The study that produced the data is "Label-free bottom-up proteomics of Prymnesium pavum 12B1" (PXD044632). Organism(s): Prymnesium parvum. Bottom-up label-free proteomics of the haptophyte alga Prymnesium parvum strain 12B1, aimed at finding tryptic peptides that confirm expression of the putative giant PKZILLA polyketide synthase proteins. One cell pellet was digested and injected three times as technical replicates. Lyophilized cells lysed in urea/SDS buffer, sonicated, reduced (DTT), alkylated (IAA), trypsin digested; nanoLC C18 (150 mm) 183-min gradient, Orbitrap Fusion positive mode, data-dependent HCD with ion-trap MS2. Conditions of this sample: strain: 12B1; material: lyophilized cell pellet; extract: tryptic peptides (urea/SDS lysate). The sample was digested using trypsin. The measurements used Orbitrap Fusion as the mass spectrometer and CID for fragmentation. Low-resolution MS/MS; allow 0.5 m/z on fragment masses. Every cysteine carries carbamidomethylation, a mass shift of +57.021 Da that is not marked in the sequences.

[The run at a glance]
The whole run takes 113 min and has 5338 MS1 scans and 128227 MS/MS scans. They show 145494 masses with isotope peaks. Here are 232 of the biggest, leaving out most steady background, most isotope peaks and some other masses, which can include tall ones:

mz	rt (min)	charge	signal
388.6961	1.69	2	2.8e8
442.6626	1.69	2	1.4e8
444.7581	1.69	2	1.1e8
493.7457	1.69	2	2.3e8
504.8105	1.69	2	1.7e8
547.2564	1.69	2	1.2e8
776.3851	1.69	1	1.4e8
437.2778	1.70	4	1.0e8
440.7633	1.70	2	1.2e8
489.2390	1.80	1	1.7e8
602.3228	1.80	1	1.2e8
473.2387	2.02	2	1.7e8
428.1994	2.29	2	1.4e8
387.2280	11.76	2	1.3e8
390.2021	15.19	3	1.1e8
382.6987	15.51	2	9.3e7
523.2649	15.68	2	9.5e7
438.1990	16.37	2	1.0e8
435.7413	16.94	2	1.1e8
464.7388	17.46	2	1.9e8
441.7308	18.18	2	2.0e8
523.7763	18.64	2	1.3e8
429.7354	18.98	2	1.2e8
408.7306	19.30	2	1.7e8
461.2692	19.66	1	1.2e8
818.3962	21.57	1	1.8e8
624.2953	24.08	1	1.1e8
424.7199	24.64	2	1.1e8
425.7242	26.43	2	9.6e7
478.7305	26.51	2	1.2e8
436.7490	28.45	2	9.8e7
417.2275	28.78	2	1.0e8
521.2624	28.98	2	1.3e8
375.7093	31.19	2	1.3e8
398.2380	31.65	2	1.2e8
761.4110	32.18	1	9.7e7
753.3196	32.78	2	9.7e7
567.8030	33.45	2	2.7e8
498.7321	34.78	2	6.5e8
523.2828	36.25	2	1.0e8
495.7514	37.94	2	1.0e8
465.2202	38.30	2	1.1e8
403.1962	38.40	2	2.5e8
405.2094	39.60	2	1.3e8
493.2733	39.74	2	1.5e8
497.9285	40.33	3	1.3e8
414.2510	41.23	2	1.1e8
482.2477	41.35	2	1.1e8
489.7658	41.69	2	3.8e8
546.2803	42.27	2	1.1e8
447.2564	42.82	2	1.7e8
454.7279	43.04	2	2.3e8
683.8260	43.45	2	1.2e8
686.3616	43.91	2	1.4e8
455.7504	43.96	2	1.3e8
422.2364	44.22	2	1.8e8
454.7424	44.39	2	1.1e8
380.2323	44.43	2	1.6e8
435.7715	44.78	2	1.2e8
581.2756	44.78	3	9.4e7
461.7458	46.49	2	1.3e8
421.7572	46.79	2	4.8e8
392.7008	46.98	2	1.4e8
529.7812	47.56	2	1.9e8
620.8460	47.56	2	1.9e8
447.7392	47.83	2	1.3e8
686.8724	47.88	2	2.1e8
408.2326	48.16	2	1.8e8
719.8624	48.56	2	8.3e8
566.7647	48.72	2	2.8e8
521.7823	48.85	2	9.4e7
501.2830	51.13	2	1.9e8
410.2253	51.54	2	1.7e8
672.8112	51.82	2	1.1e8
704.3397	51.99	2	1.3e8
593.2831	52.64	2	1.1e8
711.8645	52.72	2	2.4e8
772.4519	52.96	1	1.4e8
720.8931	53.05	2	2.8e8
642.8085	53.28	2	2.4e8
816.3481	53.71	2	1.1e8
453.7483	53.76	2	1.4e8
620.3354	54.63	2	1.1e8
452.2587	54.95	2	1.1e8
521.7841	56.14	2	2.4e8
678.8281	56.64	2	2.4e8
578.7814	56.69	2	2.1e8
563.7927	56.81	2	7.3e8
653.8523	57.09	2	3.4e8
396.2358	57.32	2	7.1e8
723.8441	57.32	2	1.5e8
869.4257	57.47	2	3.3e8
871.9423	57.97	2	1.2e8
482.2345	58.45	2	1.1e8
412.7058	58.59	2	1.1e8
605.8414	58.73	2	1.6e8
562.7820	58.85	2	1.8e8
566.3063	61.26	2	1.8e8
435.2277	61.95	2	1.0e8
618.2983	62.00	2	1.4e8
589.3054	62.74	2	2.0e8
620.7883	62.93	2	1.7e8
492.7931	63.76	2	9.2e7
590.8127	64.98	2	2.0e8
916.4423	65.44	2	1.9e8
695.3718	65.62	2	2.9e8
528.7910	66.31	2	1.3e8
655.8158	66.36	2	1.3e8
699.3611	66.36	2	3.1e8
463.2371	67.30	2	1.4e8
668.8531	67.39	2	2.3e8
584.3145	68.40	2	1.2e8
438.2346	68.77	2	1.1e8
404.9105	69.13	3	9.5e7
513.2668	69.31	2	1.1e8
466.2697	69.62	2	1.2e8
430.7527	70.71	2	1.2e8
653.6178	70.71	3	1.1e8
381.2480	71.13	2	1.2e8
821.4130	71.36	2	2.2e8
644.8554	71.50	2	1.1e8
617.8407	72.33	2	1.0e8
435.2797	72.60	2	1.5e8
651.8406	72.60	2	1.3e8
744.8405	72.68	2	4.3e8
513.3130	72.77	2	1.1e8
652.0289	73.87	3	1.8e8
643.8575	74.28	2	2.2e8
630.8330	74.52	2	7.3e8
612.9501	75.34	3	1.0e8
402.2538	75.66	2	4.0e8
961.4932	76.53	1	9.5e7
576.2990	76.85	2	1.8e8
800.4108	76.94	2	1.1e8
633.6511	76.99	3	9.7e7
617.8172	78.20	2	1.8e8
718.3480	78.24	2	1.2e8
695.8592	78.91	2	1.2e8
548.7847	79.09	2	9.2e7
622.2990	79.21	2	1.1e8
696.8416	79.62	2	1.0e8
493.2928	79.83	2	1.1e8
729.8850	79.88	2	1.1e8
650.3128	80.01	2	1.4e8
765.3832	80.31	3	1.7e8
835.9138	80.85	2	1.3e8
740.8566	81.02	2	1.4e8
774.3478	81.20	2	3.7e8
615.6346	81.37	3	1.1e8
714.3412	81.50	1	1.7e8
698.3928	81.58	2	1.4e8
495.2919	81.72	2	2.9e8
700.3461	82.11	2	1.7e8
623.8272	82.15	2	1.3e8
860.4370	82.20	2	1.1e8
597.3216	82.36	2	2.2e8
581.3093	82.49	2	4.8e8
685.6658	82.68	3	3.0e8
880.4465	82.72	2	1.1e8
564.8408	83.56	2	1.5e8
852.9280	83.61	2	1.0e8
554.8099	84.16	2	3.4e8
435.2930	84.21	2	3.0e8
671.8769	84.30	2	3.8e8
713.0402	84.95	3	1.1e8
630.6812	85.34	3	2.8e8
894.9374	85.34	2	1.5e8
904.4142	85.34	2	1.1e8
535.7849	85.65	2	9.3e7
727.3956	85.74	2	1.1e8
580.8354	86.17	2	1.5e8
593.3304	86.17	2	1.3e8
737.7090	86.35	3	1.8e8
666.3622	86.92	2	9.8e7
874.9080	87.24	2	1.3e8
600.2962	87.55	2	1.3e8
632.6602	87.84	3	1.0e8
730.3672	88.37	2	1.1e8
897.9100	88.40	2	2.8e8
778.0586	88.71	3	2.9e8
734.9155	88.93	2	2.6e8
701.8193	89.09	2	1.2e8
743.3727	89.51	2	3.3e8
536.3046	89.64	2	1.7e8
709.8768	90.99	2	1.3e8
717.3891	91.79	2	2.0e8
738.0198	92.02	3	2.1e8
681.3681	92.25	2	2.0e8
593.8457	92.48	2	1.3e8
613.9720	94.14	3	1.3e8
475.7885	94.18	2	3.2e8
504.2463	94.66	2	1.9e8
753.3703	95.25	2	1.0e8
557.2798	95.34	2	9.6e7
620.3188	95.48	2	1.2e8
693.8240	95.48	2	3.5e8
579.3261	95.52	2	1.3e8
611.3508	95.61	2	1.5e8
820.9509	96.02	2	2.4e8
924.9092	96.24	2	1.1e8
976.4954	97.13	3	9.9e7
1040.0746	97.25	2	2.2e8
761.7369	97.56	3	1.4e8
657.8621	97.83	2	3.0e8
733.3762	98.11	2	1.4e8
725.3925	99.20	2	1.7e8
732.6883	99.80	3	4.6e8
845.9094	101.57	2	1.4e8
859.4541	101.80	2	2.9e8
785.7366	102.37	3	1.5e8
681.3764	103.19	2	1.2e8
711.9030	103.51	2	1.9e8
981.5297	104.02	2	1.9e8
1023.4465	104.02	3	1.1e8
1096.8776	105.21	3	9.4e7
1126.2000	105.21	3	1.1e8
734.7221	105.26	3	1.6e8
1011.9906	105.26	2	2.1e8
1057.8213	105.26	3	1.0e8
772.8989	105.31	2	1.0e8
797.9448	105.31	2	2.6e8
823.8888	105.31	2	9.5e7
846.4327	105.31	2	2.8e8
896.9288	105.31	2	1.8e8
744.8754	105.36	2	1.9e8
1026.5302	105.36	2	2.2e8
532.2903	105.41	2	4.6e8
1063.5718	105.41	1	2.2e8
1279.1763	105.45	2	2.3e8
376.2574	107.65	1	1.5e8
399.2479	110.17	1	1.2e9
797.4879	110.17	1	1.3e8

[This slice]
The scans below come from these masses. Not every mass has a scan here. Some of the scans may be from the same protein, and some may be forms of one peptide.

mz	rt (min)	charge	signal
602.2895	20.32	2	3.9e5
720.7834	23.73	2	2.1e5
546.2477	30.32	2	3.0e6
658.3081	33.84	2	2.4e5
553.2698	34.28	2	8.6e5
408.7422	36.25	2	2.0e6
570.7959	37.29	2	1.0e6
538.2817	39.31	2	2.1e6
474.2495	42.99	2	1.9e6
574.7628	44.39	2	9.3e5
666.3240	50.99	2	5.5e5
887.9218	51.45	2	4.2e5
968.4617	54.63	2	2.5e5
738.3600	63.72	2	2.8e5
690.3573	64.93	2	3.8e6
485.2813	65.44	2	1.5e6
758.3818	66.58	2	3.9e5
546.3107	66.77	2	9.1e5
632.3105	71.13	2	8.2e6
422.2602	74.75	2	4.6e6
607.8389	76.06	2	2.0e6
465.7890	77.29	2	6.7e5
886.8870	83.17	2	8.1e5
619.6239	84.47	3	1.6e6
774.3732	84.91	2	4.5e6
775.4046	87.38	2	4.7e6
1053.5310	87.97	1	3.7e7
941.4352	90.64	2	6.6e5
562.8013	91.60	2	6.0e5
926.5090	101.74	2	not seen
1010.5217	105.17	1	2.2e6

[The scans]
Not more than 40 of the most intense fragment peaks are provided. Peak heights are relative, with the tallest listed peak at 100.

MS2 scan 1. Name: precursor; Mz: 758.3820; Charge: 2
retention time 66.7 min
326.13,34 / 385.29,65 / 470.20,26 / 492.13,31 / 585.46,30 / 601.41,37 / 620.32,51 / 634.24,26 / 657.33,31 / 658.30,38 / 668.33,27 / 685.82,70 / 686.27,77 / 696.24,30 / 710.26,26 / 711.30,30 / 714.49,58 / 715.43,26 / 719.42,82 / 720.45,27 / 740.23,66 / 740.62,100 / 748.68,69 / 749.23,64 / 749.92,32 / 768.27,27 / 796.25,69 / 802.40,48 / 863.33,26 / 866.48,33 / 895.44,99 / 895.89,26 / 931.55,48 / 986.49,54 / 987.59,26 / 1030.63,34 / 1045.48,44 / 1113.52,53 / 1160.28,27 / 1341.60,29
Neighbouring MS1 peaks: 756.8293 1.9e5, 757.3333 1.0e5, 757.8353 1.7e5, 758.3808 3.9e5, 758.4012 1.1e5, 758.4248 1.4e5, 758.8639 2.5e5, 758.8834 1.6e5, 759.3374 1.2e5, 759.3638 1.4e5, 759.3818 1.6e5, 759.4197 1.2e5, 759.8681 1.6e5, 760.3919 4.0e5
Peak labels:
385.29: y3
749.23: parent-18^2
714.49: b7
802.40: y8
931.55: y9
658.30: y6
601.41: y5
1030.63: y10
585.46: b6
1341.60: b14
715.43: y7
Potential peptides:
- TALAEVESGGSEPLR (confidence 0.99)
Source protein: Ras GTPase-activating protein (AB1Y20_005547, A0AB34J6J0)

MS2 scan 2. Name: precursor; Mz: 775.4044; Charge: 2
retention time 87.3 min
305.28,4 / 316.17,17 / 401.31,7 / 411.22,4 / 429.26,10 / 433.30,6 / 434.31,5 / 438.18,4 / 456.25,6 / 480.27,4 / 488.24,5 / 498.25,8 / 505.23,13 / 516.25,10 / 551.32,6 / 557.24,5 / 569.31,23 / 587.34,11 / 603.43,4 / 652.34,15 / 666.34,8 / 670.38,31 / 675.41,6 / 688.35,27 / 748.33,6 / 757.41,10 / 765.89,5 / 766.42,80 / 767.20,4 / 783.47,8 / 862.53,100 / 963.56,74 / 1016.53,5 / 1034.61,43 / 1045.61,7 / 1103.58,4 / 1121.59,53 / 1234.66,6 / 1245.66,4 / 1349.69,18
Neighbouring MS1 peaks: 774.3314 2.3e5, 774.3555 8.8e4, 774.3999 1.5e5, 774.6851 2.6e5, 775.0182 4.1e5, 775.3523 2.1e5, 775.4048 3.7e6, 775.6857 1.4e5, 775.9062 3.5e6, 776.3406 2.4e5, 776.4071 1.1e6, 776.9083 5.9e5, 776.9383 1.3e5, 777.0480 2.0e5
Peak labels:
862.53: y8
766.42: parent-18^2
963.56: y9
1121.59: y11
1034.61: y10
670.38: b7-18
688.35: b7
569.31: b6-18
1349.69: y13
316.17: b3
505.23: y5
587.34: b6
757.41: a8
429.26: b4
516.25: b5
498.25: b5-18
666.34: y13-18^2
401.31: a4
1045.61: b10
748.33: y7-17
675.41: y13^2
1234.66: y12
1016.53: y10-18
305.28: y3
1245.66: b12
411.22: b4-18
1103.58: y11-18
Potential peptides:
- TVDLSATPFIAESAK (confidence 0.99)
Source protein: Uncharacterized protein (AB1Y20_010413, A0AB34IRW5)

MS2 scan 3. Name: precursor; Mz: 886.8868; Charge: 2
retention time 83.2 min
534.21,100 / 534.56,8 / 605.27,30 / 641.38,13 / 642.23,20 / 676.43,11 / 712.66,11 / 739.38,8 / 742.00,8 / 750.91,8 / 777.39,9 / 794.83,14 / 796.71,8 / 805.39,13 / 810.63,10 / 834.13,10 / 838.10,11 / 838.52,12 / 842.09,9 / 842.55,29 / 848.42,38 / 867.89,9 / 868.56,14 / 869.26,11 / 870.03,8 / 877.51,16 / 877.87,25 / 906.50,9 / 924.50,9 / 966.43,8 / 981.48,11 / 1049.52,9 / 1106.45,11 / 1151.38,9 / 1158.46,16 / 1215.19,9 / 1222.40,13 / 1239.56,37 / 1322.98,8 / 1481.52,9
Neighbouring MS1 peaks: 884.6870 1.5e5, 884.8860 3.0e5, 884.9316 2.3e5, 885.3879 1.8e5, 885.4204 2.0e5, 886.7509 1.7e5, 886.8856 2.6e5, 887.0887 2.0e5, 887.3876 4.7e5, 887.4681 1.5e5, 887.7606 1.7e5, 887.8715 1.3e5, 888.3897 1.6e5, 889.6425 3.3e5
Peak labels:
534.21: y4
1239.56: b11
605.27: y5
877.87: parent-18^2
1222.40: b11-17
805.39: y7
676.43: y6
1106.45: y10
1049.52: y9
1481.52: y13
1151.38: b10-17
Potential peptides:
- QYFVEGDEEAAPFDR (confidence 0.99)
Source protein: Glutamate synthase domain-containing protein (AB1Y20_020507, A0AB34JXL7)

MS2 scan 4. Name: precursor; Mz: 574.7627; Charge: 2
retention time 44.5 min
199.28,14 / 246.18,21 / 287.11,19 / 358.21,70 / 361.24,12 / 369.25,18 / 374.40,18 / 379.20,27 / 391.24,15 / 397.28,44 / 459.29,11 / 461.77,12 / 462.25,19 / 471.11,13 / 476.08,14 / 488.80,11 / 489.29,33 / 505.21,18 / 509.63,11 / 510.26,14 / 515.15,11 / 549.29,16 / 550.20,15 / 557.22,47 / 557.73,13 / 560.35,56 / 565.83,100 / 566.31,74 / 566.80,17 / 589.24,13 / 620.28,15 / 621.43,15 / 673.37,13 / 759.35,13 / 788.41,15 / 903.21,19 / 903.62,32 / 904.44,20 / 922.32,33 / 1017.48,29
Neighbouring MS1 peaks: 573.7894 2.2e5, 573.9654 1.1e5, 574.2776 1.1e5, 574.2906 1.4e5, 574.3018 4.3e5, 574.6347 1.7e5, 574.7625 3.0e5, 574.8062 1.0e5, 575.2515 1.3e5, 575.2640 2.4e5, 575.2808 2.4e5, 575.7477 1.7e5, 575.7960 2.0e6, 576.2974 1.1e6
Peak labels:
565.83: parent-18^2
560.35: y5
489.29: y4
903.62: y8
1017.48: y9
246.18: b2
904.44: y8 M+1
374.40: y3
788.41: y7
476.08: b4
673.37: y6
589.24: b5
361.24: b3
459.29: b4-17
Potential peptides:
- MNDDLADVQK (confidence 0.99)
Source protein: Uncharacterized protein (AB1Y20_006444, A0AB34J1N8)

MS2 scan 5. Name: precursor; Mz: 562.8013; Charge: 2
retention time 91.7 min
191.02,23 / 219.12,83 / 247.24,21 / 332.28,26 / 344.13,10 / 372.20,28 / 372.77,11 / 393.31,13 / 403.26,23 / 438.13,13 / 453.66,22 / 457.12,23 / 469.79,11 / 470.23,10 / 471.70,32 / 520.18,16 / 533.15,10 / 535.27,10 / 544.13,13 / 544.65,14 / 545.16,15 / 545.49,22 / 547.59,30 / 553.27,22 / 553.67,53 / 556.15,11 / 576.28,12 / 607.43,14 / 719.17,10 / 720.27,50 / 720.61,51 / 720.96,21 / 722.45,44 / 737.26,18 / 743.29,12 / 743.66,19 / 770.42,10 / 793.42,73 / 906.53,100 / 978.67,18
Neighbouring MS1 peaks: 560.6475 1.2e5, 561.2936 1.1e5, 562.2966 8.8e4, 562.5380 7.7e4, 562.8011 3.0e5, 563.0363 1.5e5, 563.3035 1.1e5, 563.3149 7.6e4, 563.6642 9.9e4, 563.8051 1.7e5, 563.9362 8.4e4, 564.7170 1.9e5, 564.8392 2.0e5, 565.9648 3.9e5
Peak labels:
906.53: y8
219.12: b2
793.42: y7
553.67: parent-18^2
722.45: y6
332.28: b3
403.26: b4
978.67: b9
607.43: y5
393.31: y3
Potential peptides:
- SMLADTLFVK (confidence 0.99)
Source protein: TLDc domain-containing protein (AB1Y20_023587, A0AB34JEP7)

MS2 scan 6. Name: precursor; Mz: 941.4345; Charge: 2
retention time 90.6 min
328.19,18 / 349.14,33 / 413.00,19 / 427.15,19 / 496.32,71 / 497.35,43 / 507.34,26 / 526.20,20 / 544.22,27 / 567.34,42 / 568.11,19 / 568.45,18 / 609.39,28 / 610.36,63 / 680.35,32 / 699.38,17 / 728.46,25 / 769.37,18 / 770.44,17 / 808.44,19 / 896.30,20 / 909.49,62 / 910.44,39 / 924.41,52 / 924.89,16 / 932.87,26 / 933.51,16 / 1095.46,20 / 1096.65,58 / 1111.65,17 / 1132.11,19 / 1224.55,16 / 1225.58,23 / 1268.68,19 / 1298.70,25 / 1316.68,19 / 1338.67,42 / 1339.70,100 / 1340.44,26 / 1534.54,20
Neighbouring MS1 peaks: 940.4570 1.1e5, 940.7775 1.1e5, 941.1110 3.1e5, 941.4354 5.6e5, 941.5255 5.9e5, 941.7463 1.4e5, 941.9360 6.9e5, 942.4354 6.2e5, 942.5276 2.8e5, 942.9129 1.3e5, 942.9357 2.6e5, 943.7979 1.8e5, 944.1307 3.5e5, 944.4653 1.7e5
Peak labels:
496.32: y4
909.49: y8
1338.67: y12
567.34: y5
910.44: y8 M+1
349.14: y3
680.35: y6
544.22: b5
526.20: b5-18
1095.46: y10
808.44: y7
413.00: b4-18
769.37: b7-18
1224.55: y11
Potential peptides:
- EDDAINESVTQIAFSDK (confidence 0.99)
Source protein: CobW C-terminal domain-containing protein (AB1Y20_000960, A0AB34KC63)

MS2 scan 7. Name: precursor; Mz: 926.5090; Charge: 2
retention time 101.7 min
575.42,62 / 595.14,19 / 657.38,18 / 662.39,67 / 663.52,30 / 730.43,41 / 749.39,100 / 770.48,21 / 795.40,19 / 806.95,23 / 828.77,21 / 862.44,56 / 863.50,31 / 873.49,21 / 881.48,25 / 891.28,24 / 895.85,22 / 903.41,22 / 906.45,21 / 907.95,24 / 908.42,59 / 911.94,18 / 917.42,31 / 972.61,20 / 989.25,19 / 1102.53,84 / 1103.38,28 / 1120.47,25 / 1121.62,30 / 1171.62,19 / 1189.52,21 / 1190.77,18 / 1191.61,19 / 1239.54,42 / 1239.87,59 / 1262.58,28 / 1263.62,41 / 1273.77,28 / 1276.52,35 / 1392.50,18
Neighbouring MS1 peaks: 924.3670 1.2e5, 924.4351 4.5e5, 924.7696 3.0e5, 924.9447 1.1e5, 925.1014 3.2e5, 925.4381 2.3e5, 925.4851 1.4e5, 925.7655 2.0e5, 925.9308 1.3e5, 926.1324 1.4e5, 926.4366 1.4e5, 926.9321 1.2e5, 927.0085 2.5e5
Peak labels: no assignments
Potential peptides: unidentified

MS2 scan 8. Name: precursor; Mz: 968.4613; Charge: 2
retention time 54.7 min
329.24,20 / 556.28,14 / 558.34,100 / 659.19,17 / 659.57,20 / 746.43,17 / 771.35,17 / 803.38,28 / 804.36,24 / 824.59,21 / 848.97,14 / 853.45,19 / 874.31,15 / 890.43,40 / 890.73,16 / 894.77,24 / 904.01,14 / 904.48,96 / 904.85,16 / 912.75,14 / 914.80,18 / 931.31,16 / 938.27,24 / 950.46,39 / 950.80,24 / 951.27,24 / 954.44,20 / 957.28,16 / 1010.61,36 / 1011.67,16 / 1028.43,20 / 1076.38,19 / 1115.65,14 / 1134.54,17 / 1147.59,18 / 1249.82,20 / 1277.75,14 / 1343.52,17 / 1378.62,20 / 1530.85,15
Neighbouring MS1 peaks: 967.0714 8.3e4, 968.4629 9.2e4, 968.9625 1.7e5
Peak labels:
558.34: y6
890.43: y10
803.38: y9
1028.43: b11-18
1378.62: b15
1076.38: y12
1147.59: y13
659.19: y7
771.35: b8-18
746.43: y8
904.01: y20^2
Potential peptides:
- EASLEASTASVSGSTPGSAAR (confidence 0.90)
Source protein: Uncharacterized protein (AB1Y20_005117, A0AB34J3C1)

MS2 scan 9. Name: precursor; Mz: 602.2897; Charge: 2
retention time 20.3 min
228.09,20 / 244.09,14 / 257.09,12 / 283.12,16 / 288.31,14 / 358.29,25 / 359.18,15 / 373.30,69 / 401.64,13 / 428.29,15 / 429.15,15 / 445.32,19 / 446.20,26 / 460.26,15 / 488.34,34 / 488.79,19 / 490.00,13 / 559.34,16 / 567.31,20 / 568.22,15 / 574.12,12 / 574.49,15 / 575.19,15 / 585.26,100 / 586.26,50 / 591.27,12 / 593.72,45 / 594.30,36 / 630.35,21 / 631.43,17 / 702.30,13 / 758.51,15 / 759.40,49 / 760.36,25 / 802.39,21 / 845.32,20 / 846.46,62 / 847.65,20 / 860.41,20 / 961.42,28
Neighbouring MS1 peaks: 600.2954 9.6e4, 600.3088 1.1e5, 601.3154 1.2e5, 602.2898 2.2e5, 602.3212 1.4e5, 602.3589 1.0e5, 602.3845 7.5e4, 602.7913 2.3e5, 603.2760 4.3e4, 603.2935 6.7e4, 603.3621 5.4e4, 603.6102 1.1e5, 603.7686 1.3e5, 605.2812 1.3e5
Peak labels:
846.46: b10
759.40: b9
593.72: parent-18^2
446.20: b5
760.36: b9 M+1
358.29: y3
630.35: y6
847.65: b10 M+1
845.32: y9
228.09: b3
445.32: y4
488.79: y10^2
359.18: b4
428.29: y4-17 or b5-18
758.51: y8
244.09: y2
Potential peptides:
- AGVMSGAGQSNPK (confidence 0.99)
Source protein: Uncharacterized protein (AB1Y20_019941, A0AB34JVW6)

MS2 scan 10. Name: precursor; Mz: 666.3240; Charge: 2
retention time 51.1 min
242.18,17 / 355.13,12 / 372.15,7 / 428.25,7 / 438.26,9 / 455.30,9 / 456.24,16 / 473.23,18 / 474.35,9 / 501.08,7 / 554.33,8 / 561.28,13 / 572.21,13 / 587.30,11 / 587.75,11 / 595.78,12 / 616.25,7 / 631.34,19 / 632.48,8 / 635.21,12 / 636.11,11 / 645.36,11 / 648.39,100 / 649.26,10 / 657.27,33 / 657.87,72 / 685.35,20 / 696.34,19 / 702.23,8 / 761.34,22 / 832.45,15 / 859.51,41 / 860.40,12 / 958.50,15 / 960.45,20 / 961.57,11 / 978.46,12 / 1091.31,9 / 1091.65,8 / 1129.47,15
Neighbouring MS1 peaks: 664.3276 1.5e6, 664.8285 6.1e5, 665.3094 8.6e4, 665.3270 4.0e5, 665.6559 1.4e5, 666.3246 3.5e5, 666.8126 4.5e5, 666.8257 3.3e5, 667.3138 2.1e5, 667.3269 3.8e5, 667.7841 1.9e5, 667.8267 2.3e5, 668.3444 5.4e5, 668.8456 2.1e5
Peak labels:
859.51: y7
657.27: parent-18^2
696.34: y6
473.23: b5
242.18: b3-18
456.24: b5-17
958.50: y8
1129.47: y10
860.40: y7 M+1
455.30: b5-18
616.25: y11^2
428.25: y4-18
Potential peptides:
- TTGNVYSYEAVK (confidence 0.90)
Source protein: RING-type E3 ubiquitin transferase (AB1Y20_008435, A0AB34IUI7)

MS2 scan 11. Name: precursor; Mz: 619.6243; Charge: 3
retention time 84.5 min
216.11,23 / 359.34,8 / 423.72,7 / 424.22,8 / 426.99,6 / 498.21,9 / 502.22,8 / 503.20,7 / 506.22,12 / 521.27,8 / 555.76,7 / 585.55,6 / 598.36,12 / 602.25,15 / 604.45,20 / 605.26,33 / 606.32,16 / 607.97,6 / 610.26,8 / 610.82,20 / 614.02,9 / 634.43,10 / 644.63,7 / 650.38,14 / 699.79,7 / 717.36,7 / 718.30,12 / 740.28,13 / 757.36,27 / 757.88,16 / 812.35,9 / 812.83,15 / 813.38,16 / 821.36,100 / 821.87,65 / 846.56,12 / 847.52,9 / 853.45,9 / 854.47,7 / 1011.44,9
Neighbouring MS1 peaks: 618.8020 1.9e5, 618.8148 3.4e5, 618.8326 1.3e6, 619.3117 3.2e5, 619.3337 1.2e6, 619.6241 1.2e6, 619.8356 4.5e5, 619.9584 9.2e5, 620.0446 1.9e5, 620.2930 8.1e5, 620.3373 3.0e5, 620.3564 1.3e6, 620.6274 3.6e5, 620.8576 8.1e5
Peak labels:
821.36: y14^2
757.36: y13^2
216.11: b2
650.38: y11^2
740.28: b7-18
614.02: parent-18^3
812.35: y14-18^2
359.34: y3
699.79: y12^2
Potential peptides:
- SQQDVEAMEHEVDVLK (confidence 0.90)
Source protein: Protein kinase domain-containing protein (AB1Y20_020894, A0AB34JYU0)

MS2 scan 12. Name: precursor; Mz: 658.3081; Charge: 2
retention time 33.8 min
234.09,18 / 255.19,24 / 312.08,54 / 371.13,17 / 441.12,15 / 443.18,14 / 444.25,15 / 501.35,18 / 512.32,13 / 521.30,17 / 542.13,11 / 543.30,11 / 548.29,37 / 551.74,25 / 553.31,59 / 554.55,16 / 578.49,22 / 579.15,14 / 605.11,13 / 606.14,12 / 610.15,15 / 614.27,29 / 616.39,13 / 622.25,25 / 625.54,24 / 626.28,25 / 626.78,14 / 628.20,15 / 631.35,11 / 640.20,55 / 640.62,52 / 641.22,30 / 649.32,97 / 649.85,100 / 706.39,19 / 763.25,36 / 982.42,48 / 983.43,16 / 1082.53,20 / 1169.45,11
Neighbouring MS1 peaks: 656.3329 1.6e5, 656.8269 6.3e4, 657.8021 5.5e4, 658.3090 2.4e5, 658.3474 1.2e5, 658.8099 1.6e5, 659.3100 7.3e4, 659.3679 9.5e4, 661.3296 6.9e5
Peak labels:
649.32: parent-18^2
982.42: y9
548.29: y10^2
1082.53: b10
706.39: y7
234.09: y2
521.30: y5
983.43: b9
610.15: b5
1169.45: b11
Potential peptides:
- GYIEM[+15.9949]QGSTVSK (confidence 0.99)
Source protein: Protein kinase domain-containing protein (AB1Y20_020894, A0AB34JYU0)

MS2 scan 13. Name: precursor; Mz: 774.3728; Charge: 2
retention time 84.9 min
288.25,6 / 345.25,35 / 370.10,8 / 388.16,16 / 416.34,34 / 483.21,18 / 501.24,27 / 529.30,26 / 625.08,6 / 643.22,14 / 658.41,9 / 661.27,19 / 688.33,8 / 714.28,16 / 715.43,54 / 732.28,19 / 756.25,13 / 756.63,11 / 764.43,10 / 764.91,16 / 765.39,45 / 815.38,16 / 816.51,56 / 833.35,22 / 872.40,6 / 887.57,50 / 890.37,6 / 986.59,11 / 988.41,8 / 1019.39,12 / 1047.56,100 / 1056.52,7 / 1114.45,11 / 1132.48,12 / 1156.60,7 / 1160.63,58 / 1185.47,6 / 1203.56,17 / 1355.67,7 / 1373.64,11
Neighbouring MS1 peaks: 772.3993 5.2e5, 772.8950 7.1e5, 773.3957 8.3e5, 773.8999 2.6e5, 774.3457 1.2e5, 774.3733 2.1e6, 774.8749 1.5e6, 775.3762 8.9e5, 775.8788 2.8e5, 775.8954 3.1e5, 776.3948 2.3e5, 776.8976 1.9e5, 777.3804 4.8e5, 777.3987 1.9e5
Peak labels:
1047.56: y10
1160.63: y11
816.51: y8
715.43: y7
887.57: y9
765.39: parent-18^2
345.25: y3
416.34: y4
501.24: b6
529.30: y5
833.35: b9
732.28: b8
661.27: b7
483.21: b6-18
1203.56: b13
714.28: b8-18
388.16: b5
815.38: b9-18
643.22: b7-18
1132.48: b12
1019.39: b11
1373.64: b15
1114.45: b12-18
658.41: y6
370.10: b5-18
688.33: y14^2
1355.67: b15-18
1185.47: b13-18
288.25: y2
890.37: b10
872.40: b10-18
Potential peptides:
- DGSGALCATGELAGLR (confidence 0.99)
Source protein: phosphoribosylaminoimidazolesuccinocarboxamide synthase (AB1Y20_008033, A0AB34ITM0)

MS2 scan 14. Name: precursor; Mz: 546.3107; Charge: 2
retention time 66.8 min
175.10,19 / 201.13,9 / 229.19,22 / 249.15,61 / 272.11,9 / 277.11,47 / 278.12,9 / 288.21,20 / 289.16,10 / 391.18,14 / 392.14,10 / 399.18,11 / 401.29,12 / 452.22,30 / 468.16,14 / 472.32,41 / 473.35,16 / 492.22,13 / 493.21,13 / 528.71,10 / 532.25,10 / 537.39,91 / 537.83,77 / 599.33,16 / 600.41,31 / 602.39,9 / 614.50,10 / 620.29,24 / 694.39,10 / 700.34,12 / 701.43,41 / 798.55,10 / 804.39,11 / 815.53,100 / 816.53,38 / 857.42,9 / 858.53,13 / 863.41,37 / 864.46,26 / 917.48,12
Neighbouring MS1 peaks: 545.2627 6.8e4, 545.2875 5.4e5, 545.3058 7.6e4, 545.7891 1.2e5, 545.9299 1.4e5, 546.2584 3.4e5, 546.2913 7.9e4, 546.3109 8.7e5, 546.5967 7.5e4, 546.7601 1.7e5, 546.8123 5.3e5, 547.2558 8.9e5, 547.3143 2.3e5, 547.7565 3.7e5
Peak labels:
815.53: y7
537.39: parent-18^2
249.15: a2
277.11: b2
472.32: y4
701.43: y6
816.53: y7 M+1
600.41: y5
620.29: b5
288.21: y2
175.10: y1
473.35: y4 M+1
391.18: b3
492.22: b4
917.48: b8
401.29: y3
804.39: b7
Potential peptides:
- YLNTQALIR (confidence 0.99)
Source protein: Uncharacterized protein (AB1Y20_006444, A0AB34J1N8)

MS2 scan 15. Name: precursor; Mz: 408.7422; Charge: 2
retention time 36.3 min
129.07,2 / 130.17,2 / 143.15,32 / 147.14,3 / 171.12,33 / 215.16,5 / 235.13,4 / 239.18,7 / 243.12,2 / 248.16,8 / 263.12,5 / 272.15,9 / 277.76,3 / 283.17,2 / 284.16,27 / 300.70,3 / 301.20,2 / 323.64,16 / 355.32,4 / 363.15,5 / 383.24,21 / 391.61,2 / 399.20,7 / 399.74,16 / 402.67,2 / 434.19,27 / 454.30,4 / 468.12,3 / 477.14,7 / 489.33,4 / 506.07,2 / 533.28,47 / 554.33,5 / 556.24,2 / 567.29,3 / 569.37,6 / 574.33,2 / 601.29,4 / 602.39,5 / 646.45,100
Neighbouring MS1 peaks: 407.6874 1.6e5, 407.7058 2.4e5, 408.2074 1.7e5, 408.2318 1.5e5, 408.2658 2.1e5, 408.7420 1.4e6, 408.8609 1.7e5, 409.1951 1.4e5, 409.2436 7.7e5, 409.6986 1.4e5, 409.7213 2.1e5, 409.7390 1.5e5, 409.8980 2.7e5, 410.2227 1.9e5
Peak labels:
646.45: y6
533.28: y5
171.12: b2
143.15: a2
284.16: b3
434.19: y4
383.24: b4
323.64: y6^2
399.74: parent-18^2
248.16: y2
569.37: b6
363.15: y3
454.30: b5
147.14: y1
130.17: y1-17
129.07: y1-18
Potential peptides:
- GILVADTK (confidence 0.65)
- GLLVADTK (confidence 0.35)
These differ only by I and L, which have the same mass.
Source protein: phosphoribosylaminoimidazolesuccinocarboxamide synthase (AB1Y20_008033, A0AB34ITM0)

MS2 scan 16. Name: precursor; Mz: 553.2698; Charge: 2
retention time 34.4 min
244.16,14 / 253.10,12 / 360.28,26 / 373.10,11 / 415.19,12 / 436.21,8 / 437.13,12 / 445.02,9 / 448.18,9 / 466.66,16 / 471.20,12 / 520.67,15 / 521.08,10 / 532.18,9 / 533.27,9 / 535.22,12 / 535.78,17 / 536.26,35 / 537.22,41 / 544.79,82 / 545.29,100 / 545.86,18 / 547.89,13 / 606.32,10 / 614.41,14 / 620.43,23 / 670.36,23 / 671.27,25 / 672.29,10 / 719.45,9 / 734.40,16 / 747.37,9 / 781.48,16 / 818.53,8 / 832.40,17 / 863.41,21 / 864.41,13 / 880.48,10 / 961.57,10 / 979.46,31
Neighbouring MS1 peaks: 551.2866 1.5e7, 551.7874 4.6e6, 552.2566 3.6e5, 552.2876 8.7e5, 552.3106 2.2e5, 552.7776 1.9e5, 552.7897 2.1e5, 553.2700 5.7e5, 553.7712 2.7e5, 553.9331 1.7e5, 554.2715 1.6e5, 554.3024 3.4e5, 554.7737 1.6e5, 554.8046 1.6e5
Peak labels: no assignments
Potential peptides: no peptide assigned

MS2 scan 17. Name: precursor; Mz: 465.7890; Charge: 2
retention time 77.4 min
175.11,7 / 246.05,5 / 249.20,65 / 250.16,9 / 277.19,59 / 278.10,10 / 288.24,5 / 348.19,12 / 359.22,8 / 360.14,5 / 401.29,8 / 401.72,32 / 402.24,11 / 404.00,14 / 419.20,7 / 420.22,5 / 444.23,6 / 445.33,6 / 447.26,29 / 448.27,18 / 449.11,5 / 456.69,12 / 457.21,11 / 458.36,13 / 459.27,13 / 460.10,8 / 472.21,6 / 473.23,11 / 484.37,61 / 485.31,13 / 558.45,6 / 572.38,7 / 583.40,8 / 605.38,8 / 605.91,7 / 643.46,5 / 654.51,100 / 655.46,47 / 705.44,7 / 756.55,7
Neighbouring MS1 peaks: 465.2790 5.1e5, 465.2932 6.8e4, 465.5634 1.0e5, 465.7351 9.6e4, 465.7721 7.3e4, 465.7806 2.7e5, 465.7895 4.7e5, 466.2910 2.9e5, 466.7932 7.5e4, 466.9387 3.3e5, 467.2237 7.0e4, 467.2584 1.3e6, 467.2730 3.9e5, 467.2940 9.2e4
Peak labels:
654.51: y6
249.20: a2
484.37: y4
277.19: b2
655.46: y6 M+1
447.26: b4
485.31: y4 M+1
348.19: b3
456.69: parent-18^2
583.40: y5
419.20: a4
175.11: y1
756.55: b7
288.24: y2
643.46: b6
Potential peptides:
- YIAVPVLR (confidence 0.99)
Source protein: Glycosyltransferase subfamily 4-like N-terminal domain-containing protein (AB1Y20_021384, A0AB34JIJ2)

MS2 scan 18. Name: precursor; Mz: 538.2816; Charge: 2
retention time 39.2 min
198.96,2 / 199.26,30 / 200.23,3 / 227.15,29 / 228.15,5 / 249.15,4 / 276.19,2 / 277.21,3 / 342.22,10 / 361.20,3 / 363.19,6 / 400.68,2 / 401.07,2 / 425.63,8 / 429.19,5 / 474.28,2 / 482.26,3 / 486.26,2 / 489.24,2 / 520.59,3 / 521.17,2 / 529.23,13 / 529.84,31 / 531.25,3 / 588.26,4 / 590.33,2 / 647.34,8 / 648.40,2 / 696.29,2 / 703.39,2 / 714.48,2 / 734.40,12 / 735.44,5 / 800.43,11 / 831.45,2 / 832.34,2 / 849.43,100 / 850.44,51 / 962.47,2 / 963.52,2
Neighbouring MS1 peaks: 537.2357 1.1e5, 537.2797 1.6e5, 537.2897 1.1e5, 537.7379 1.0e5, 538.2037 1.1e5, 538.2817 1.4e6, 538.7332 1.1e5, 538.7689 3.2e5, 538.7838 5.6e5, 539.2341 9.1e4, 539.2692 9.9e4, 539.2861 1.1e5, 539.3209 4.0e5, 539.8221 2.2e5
Peak labels:
849.43: y8
850.44: y8 M+1
199.26: a2
227.15: b2
529.23: parent-18^2
734.40: y7
800.43: b8
342.22: b3
647.34: y6
363.19: y3
735.44: y7 M+1
429.19: b4
648.40: y6 M+1
832.34: y8-17
486.26: b5
831.45: y8-18
590.33: y5
962.47: y9
276.19: y2
Potential peptides:
- LIDSGNLSEK (confidence 0.99)
Source protein: Protein kinase domain-containing protein (AB1Y20_020894, A0AB34JYU0)

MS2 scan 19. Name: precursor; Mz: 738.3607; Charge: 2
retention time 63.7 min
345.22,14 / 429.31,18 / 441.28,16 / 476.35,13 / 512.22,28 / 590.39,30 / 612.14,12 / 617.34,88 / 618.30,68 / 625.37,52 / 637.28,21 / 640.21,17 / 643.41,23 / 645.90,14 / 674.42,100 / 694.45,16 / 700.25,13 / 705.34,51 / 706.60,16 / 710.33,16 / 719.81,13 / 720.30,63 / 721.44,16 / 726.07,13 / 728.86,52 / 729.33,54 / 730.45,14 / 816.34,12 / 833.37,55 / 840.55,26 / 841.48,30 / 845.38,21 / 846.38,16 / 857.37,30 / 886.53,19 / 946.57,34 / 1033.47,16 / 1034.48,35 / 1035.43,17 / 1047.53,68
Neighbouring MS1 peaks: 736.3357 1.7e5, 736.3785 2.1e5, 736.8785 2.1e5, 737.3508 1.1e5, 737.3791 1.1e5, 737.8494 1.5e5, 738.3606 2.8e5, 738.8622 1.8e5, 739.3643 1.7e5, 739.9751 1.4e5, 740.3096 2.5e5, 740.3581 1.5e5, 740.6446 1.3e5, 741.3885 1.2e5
Peak labels:
1047.53: y10
833.37: y8
729.33: parent-18^2
625.37: b6-18
705.34: y7
946.57: y9
590.39: y6
643.41: b6
886.53: b8
429.31: b4
476.35: y5-17
816.34: y8-17
Potential peptides:
- SDIITIQDPSDGSK (confidence 0.99)
Source protein: RING-type E3 ubiquitin transferase (AB1Y20_008435, A0AB34IUI7)

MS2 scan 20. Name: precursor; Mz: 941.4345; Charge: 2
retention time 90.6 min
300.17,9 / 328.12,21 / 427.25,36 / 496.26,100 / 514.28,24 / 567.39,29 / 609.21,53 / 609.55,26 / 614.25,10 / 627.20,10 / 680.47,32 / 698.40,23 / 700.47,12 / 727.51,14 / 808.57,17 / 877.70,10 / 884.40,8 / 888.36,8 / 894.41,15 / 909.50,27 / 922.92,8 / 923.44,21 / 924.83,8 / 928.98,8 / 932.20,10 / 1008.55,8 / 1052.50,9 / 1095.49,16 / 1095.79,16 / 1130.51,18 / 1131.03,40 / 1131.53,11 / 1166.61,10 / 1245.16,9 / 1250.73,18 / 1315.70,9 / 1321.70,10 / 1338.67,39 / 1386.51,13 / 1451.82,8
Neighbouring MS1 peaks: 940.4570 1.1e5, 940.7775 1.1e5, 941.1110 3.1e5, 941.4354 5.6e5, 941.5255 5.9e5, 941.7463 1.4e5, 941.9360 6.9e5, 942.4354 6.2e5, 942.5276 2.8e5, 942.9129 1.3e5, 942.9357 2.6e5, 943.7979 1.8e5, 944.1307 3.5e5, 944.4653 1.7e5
Same precursor as scan 6 and at about the same time. The peaks in common include that scan's y4, y5, y6, y7, y8, y10 and y12.
Peak labels:
496.26: y4
1338.67: y12
680.47: y6
567.39: y5
909.50: y8
808.57: y7
1095.49: y10
1386.51: b13
1321.70: y12-17
1315.70: b12
1008.55: y9
1451.82: y13
Potential peptides:
- EDDAINESVTQIAFSDK (confidence 0.99)
Source protein: CobW C-terminal domain-containing protein (AB1Y20_000960, A0AB34KC63)

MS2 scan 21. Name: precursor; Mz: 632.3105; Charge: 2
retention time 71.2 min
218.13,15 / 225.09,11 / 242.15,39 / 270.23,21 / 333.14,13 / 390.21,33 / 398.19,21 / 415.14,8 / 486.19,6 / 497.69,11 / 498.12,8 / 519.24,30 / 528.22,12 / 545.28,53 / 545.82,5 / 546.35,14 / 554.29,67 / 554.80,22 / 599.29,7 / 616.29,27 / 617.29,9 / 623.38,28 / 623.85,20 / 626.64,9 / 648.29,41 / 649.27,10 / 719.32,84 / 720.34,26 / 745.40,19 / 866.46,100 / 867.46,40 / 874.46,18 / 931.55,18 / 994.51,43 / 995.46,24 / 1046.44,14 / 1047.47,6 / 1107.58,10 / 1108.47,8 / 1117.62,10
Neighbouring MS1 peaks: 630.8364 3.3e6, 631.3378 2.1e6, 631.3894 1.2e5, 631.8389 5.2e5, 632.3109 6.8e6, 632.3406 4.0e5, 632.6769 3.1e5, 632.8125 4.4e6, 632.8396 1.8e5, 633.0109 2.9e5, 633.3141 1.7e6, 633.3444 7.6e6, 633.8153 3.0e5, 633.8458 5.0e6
Peak labels:
866.46: y8
719.32: y7
554.29: y10^2
545.28: b5
994.51: y9
648.29: y6
867.46: y8 M+1
242.15: a3
390.21: y4
519.24: y5
623.38: parent-18^2
616.29: b6
720.34: y7 M+1
995.46: y9 M+1
270.23: b3
398.19: b4
745.40: b7
874.46: b8
931.55: b9
218.13: y2
1046.44: b10
333.14: y3
528.22: b5-17
497.69: y9^2
649.27: y6 M+1
1107.58: y10
1117.62: b11
617.29: b6 M+1
1108.47: y10 M+1
599.29: b6-17
1047.47: b10 M+1
Potential peptides:
- GVLQFAEEGDAK (confidence 0.99)
Source protein: CobW C-terminal domain-containing protein (AB1Y20_000960, A0AB34KC63)

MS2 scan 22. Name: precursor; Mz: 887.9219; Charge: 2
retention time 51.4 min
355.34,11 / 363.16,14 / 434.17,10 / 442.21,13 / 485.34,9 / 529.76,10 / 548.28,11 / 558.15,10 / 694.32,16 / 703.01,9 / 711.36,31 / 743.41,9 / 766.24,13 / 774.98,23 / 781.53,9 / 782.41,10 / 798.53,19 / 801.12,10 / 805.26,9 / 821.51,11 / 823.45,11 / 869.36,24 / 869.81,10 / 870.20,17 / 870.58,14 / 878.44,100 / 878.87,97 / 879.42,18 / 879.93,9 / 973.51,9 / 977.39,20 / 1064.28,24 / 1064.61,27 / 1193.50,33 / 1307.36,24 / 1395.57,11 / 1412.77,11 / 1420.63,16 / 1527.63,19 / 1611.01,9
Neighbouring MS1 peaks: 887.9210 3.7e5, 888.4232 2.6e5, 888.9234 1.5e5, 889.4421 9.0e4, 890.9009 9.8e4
Peak labels:
878.44: parent-18^2
1193.50: y11
711.36: b6
1064.61: y10
1307.36: y12
774.98: y14^2
977.39: y9
1527.63: b14
798.53: b7
1420.63: y13
694.32: b6-17
363.16: y3
355.34: b3
1412.77: b13
1395.57: b13-17
548.28: y5
434.17: y4
781.53: b7-17
805.26: y7
Potential peptides:
- LIQLNESGDQENADTK (confidence 0.99)
Source protein: Uncharacterized protein (AB1Y20_004800, A0AB34IXL5)

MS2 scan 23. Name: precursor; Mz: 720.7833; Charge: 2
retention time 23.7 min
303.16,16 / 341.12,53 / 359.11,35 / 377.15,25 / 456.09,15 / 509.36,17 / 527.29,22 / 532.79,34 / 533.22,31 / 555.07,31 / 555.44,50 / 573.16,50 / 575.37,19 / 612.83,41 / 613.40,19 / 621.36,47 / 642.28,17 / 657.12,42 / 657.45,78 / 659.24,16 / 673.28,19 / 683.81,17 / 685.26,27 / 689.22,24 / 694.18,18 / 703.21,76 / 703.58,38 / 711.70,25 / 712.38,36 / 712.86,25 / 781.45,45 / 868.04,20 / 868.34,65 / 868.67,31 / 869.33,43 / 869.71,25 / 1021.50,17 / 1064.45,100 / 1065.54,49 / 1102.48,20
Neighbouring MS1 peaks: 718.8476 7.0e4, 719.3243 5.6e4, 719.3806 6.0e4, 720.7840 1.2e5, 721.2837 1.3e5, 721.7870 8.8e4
Peak labels:
1064.45: y10
868.34: y8
573.16: b5
1065.54: y10 M+1
621.36: y6
781.45: y7
612.83: y11^2
359.11: b3-18
532.79: y10^2
377.15: b3
711.70: parent-18^2
642.28: b6-18
303.16: y3
456.09: b4-18
Potential peptides:
- ESCPVSCGTCGAR (confidence 0.99)
Source protein: Procollagen-proline 4-dioxygenase (AB1Y20_011162, A0AB34INS3)

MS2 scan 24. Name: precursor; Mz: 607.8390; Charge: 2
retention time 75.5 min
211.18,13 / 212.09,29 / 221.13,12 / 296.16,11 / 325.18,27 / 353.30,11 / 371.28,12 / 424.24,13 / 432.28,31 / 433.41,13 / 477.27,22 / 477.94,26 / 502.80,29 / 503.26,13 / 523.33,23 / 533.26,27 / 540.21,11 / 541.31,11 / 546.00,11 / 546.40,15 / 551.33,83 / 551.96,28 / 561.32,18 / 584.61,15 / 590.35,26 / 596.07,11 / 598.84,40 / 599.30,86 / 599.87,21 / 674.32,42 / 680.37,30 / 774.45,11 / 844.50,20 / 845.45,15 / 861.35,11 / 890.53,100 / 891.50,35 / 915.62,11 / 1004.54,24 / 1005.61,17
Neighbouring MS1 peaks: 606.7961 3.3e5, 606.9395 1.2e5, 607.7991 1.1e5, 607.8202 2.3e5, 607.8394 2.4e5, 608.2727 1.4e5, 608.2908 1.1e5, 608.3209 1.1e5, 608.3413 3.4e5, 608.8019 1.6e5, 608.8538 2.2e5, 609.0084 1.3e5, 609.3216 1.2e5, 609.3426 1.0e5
Peak labels:
890.53: y8
599.30: parent-18^2
551.33: y10^2
891.50: y8 M+1
432.28: y4
680.37: y6
502.80: y9^2
533.26: y5
325.18: b3
1004.54: y9
1005.61: y9 M+1
211.18: b2
Potential peptides:
- LPNPLFTPSTK (confidence 0.99)
Source protein: phosphoribosylaminoimidazolesuccinocarboxamide synthase (AB1Y20_008033, A0AB34ITM0)

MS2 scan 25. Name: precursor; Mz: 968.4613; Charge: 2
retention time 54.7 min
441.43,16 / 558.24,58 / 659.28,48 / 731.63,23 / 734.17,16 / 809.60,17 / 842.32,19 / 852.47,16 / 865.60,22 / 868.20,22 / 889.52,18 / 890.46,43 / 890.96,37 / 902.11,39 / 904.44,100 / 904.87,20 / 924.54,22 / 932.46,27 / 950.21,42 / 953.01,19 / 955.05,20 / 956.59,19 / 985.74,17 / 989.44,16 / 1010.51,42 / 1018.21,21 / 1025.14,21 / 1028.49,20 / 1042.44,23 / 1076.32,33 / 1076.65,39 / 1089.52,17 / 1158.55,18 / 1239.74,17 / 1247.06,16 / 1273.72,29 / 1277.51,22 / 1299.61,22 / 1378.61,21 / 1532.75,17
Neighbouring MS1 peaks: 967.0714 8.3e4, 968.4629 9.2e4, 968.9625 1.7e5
The same precursor as scan 8 and at about the same time. Recurring here: scan 8's b15, y6, y7, y10, y12 and y20^2.
Peak labels:
904.44: y20^2
558.24: y6
659.28: y7
890.46: y10
1076.65: y12
1277.51: b14
1378.61: b15
1028.49: b11-18
842.32: b9-18
1532.75: b17
989.44: y11
Potential peptides:
- EASLEASTASVSGSTPGSAAR (confidence 0.90)
Source protein: Uncharacterized protein (AB1Y20_005117, A0AB34J3C1)

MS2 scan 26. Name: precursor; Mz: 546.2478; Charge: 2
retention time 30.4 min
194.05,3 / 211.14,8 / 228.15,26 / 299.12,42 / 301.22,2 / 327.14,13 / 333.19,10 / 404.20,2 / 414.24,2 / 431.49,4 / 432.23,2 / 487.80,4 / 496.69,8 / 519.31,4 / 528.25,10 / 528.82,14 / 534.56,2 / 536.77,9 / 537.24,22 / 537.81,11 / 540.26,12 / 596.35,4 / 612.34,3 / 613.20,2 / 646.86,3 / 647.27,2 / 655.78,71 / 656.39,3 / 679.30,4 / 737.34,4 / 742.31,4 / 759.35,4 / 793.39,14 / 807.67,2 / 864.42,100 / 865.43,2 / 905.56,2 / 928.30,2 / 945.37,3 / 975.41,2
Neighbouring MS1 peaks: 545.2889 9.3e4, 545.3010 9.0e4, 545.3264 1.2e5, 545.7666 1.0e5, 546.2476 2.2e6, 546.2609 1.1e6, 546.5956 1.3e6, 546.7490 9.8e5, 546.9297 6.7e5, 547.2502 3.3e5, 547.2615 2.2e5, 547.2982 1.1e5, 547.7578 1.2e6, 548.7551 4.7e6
Peak labels:
864.42: y7
299.12: b3
228.15: b2
537.24: parent-18^2
793.39: y6
333.19: y2
496.69: y8^2
211.14: b2-17
759.35: b7
519.31: y4
679.30: y5
742.31: b7-17
612.34: b6-18
945.37: b8
975.41: y8-17
928.30: b8-17
865.43: y7 M+1
Potential peptides:
- VQANCGEWK (confidence 0.99)
Source protein: CobW C-terminal domain-containing protein (AB1Y20_000960, A0AB34KC63)

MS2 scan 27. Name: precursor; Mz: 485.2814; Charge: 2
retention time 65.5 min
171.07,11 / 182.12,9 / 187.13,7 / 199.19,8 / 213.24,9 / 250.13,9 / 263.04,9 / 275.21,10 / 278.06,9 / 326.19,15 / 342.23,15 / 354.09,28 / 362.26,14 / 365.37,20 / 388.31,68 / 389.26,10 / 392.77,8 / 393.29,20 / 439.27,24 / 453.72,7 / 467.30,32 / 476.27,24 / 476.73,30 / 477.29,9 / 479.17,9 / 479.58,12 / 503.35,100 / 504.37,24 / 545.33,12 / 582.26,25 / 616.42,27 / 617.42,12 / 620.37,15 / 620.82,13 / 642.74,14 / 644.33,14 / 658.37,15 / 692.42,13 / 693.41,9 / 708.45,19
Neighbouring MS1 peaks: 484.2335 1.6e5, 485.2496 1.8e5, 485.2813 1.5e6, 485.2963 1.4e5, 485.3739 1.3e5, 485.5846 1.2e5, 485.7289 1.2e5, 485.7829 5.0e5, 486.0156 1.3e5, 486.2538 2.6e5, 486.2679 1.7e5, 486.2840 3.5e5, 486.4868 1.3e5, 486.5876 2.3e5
Peak labels:
503.35: y4
388.31: y3
467.30: b4
354.09: b3
616.42: y5
582.26: b5
504.37: y4 M+1
476.27: parent-18^2
365.37: y6^2
326.19: a3
617.42: y5 M+1
275.21: y2
389.26: y3 M+1
Potential peptides:
- [-17.0265]-QELIDLKK (confidence 0.98)
Source protein: CobW C-terminal domain-containing protein (AB1Y20_000960, A0AB34KC63)

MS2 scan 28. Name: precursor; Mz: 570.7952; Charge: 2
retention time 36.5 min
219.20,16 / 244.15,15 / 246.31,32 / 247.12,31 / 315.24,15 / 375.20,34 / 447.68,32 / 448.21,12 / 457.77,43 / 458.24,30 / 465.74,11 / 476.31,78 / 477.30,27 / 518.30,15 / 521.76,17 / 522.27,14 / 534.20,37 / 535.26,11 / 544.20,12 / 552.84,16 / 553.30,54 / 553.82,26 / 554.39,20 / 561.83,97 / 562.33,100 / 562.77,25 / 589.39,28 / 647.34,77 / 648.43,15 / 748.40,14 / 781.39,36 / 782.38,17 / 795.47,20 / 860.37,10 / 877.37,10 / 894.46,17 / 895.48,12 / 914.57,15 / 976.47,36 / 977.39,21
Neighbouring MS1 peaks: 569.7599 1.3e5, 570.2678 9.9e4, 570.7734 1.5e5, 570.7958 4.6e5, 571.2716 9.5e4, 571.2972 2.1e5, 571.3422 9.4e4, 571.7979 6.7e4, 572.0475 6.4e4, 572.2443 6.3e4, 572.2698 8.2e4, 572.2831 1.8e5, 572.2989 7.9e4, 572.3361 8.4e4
Peak labels:
561.83: parent-18^2
476.31: y4
647.34: b6-18
457.77: y8^2
534.20: b5-18
976.47: b9-18
375.20: y3
246.31: y2
589.39: y5
477.30: y4 M+1
977.39: b9-18 M+1
914.57: y8
648.43: b6-18 M+1
748.40: b7-18
877.37: b8-18
Potential peptides:
- EPPNNITEVK (confidence 0.99)
Source protein: Uncharacterized protein (AB1Y20_010413, A0AB34IRW5)

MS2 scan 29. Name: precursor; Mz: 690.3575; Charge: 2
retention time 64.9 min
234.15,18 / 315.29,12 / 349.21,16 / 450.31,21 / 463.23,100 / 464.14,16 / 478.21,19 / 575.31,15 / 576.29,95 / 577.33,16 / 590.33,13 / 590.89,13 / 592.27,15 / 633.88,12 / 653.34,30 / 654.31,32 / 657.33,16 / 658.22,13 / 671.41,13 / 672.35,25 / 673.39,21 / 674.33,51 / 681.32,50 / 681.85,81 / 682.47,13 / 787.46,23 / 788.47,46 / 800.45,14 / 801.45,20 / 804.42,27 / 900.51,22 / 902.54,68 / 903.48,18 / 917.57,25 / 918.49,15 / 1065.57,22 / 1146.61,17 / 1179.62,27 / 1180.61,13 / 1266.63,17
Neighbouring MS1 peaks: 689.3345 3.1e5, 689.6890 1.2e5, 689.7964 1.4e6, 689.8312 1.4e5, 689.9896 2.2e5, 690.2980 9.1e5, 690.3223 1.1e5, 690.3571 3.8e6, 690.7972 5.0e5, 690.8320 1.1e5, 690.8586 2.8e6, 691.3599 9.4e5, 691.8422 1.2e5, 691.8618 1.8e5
Peak labels:
463.23: y4
576.29: y5
681.85: parent-18^2
902.54: y8
674.33: b6-17
788.47: y7
1179.62: y10
804.42: b7
917.57: b8
672.35: y6-17
787.46: b7-17
1065.57: y9
900.51: b8-17
450.31: a4
478.21: b4
234.15: y2
903.48: y8 M+1
1146.61: b10
1266.63: y11
577.33: y5 M+1
464.14: y4 M+1
349.21: y3
575.31: b5-17
592.27: b5
918.49: b8 M+1
590.33: y10^2
671.41: y6-18
1180.61: y10 M+1
633.88: y11^2
315.29: b3
Potential peptides:
- ISNYNVIINDSK (confidence 0.99)
Source protein: Uncharacterized protein (AB1Y20_010413, A0AB34IRW5)

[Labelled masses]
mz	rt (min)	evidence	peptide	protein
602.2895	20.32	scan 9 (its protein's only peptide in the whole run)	AGVMSGAGQSNPK	Uncharacterized protein (A0AB34JVW6) (rests on one peptide)
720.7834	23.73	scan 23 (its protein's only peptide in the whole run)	ESCPVSCGTCGAR	Procollagen-proline 4-dioxygenase (A0AB34INS3) (rests on one peptide)
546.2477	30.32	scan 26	VQANCGEWK	CobW C-terminal domain-containing protein (A0AB34KC63)
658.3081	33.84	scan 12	GYIEM[+15.9949]QGSTVSK	Protein kinase domain-containing protein (A0AB34JYU0)
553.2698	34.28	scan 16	unknown	-
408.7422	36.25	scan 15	GILVADTK (I or L uncertain)	phosphoribosylaminoimidazolesuccinocarboxamide synthase (A0AB34ITM0)
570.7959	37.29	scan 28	EPPNNITEVK	Uncharacterized protein (A0AB34IRW5)
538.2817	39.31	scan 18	LIDSGNLSEK	Protein kinase domain-containing protein (A0AB34JYU0)
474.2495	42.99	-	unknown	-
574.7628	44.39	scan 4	MNDDLADVQK	Uncharacterized protein (A0AB34J1N8)
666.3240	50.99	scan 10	TTGNVYSYEAVK	RING-type E3 ubiquitin transferase (A0AB34IUI7)
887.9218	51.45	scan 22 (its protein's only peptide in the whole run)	LIQLNESGDQENADTK	Uncharacterized protein (A0AB34IXL5) (rests on one peptide)
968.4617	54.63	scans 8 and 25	EASLEASTASVSGSTPGSAAR	Uncharacterized protein (A0AB34J3C1)
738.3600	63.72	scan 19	SDIITIQDPSDGSK	RING-type E3 ubiquitin transferase (A0AB34IUI7)
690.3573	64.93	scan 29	ISNYNVIINDSK	Uncharacterized protein (A0AB34IRW5)
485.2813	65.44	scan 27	[-17.0265]-QELIDLKK	CobW C-terminal domain-containing protein (A0AB34KC63)
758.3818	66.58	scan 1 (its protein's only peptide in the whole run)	TALAEVESGGSEPLR	Ras GTPase-activating protein (A0AB34J6J0) (rests on one peptide)
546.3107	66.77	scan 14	YLNTQALIR	Uncharacterized protein (A0AB34J1N8)
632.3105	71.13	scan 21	GVLQFAEEGDAK	CobW C-terminal domain-containing protein (A0AB34KC63)
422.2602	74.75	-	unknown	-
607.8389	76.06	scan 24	LPNPLFTPSTK	phosphoribosylaminoimidazolesuccinocarboxamide synthase (A0AB34ITM0)
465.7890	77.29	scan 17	YIAVPVLR	Glycosyltransferase subfamily 4-like N-terminal domain-containing protein (A0AB34JIJ2)
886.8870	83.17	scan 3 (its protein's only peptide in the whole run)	QYFVEGDEEAAPFDR	Glutamate synthase domain-containing protein (A0AB34JXL7) (rests on one peptide)
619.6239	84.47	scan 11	SQQDVEAMEHEVDVLK	Protein kinase domain-containing protein (A0AB34JYU0)
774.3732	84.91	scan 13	DGSGALCATGELAGLR	phosphoribosylaminoimidazolesuccinocarboxamide synthase (A0AB34ITM0)
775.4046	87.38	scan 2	TVDLSATPFIAESAK	Uncharacterized protein (A0AB34IRW5)
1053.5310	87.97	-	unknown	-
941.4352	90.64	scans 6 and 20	EDDAINESVTQIAFSDK	CobW C-terminal domain-containing protein (A0AB34KC63)
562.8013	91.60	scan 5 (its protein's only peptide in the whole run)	SMLADTLFVK	TLDc domain-containing protein (A0AB34JEP7) (rests on one peptide)
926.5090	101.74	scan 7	unknown	-
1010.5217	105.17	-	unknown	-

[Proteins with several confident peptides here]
- Scans 2, 28 and 29: 3 peptides of Uncharacterized protein (AB1Y20_010413, A0AB34IRW5). These scans cover residues 37-48, 103-117 and 131-140 of its 158 residues.
- Scans 4 and 14: 2 peptides of Uncharacterized protein (AB1Y20_006444, A0AB34J1N8). These scans cover residues 137-146 and 185-193 of its 215 residues.
- Scans 6, 20, 21, 26 and 27: 4 peptides of CobW C-terminal domain-containing protein (AB1Y20_000960, A0AB34KC63). These scans cover residues 21-29, 242-258, 270-277 and 424-435 of its 485 residues.
- Scans 10 and 19: 2 peptides of RING-type E3 ubiquitin transferase (AB1Y20_008435, A0AB34IUI7). These scans cover residues 120-131 and 152-165 of its 555 residues.
- Scans 11, 12 and 18: 3 peptides of Protein kinase domain-containing protein (AB1Y20_020894, A0AB34JYU0). These scans cover residues 48-63, 76-87 and 106-115 of its 118 residues.
- Scans 13, 15 and 24: 3 peptides of phosphoribosylaminoimidazolesuccinocarboxamide synthase (AB1Y20_008033, A0AB34ITM0). These scans cover residues 4-19, 154-164 and 210-217 of its 308 residues.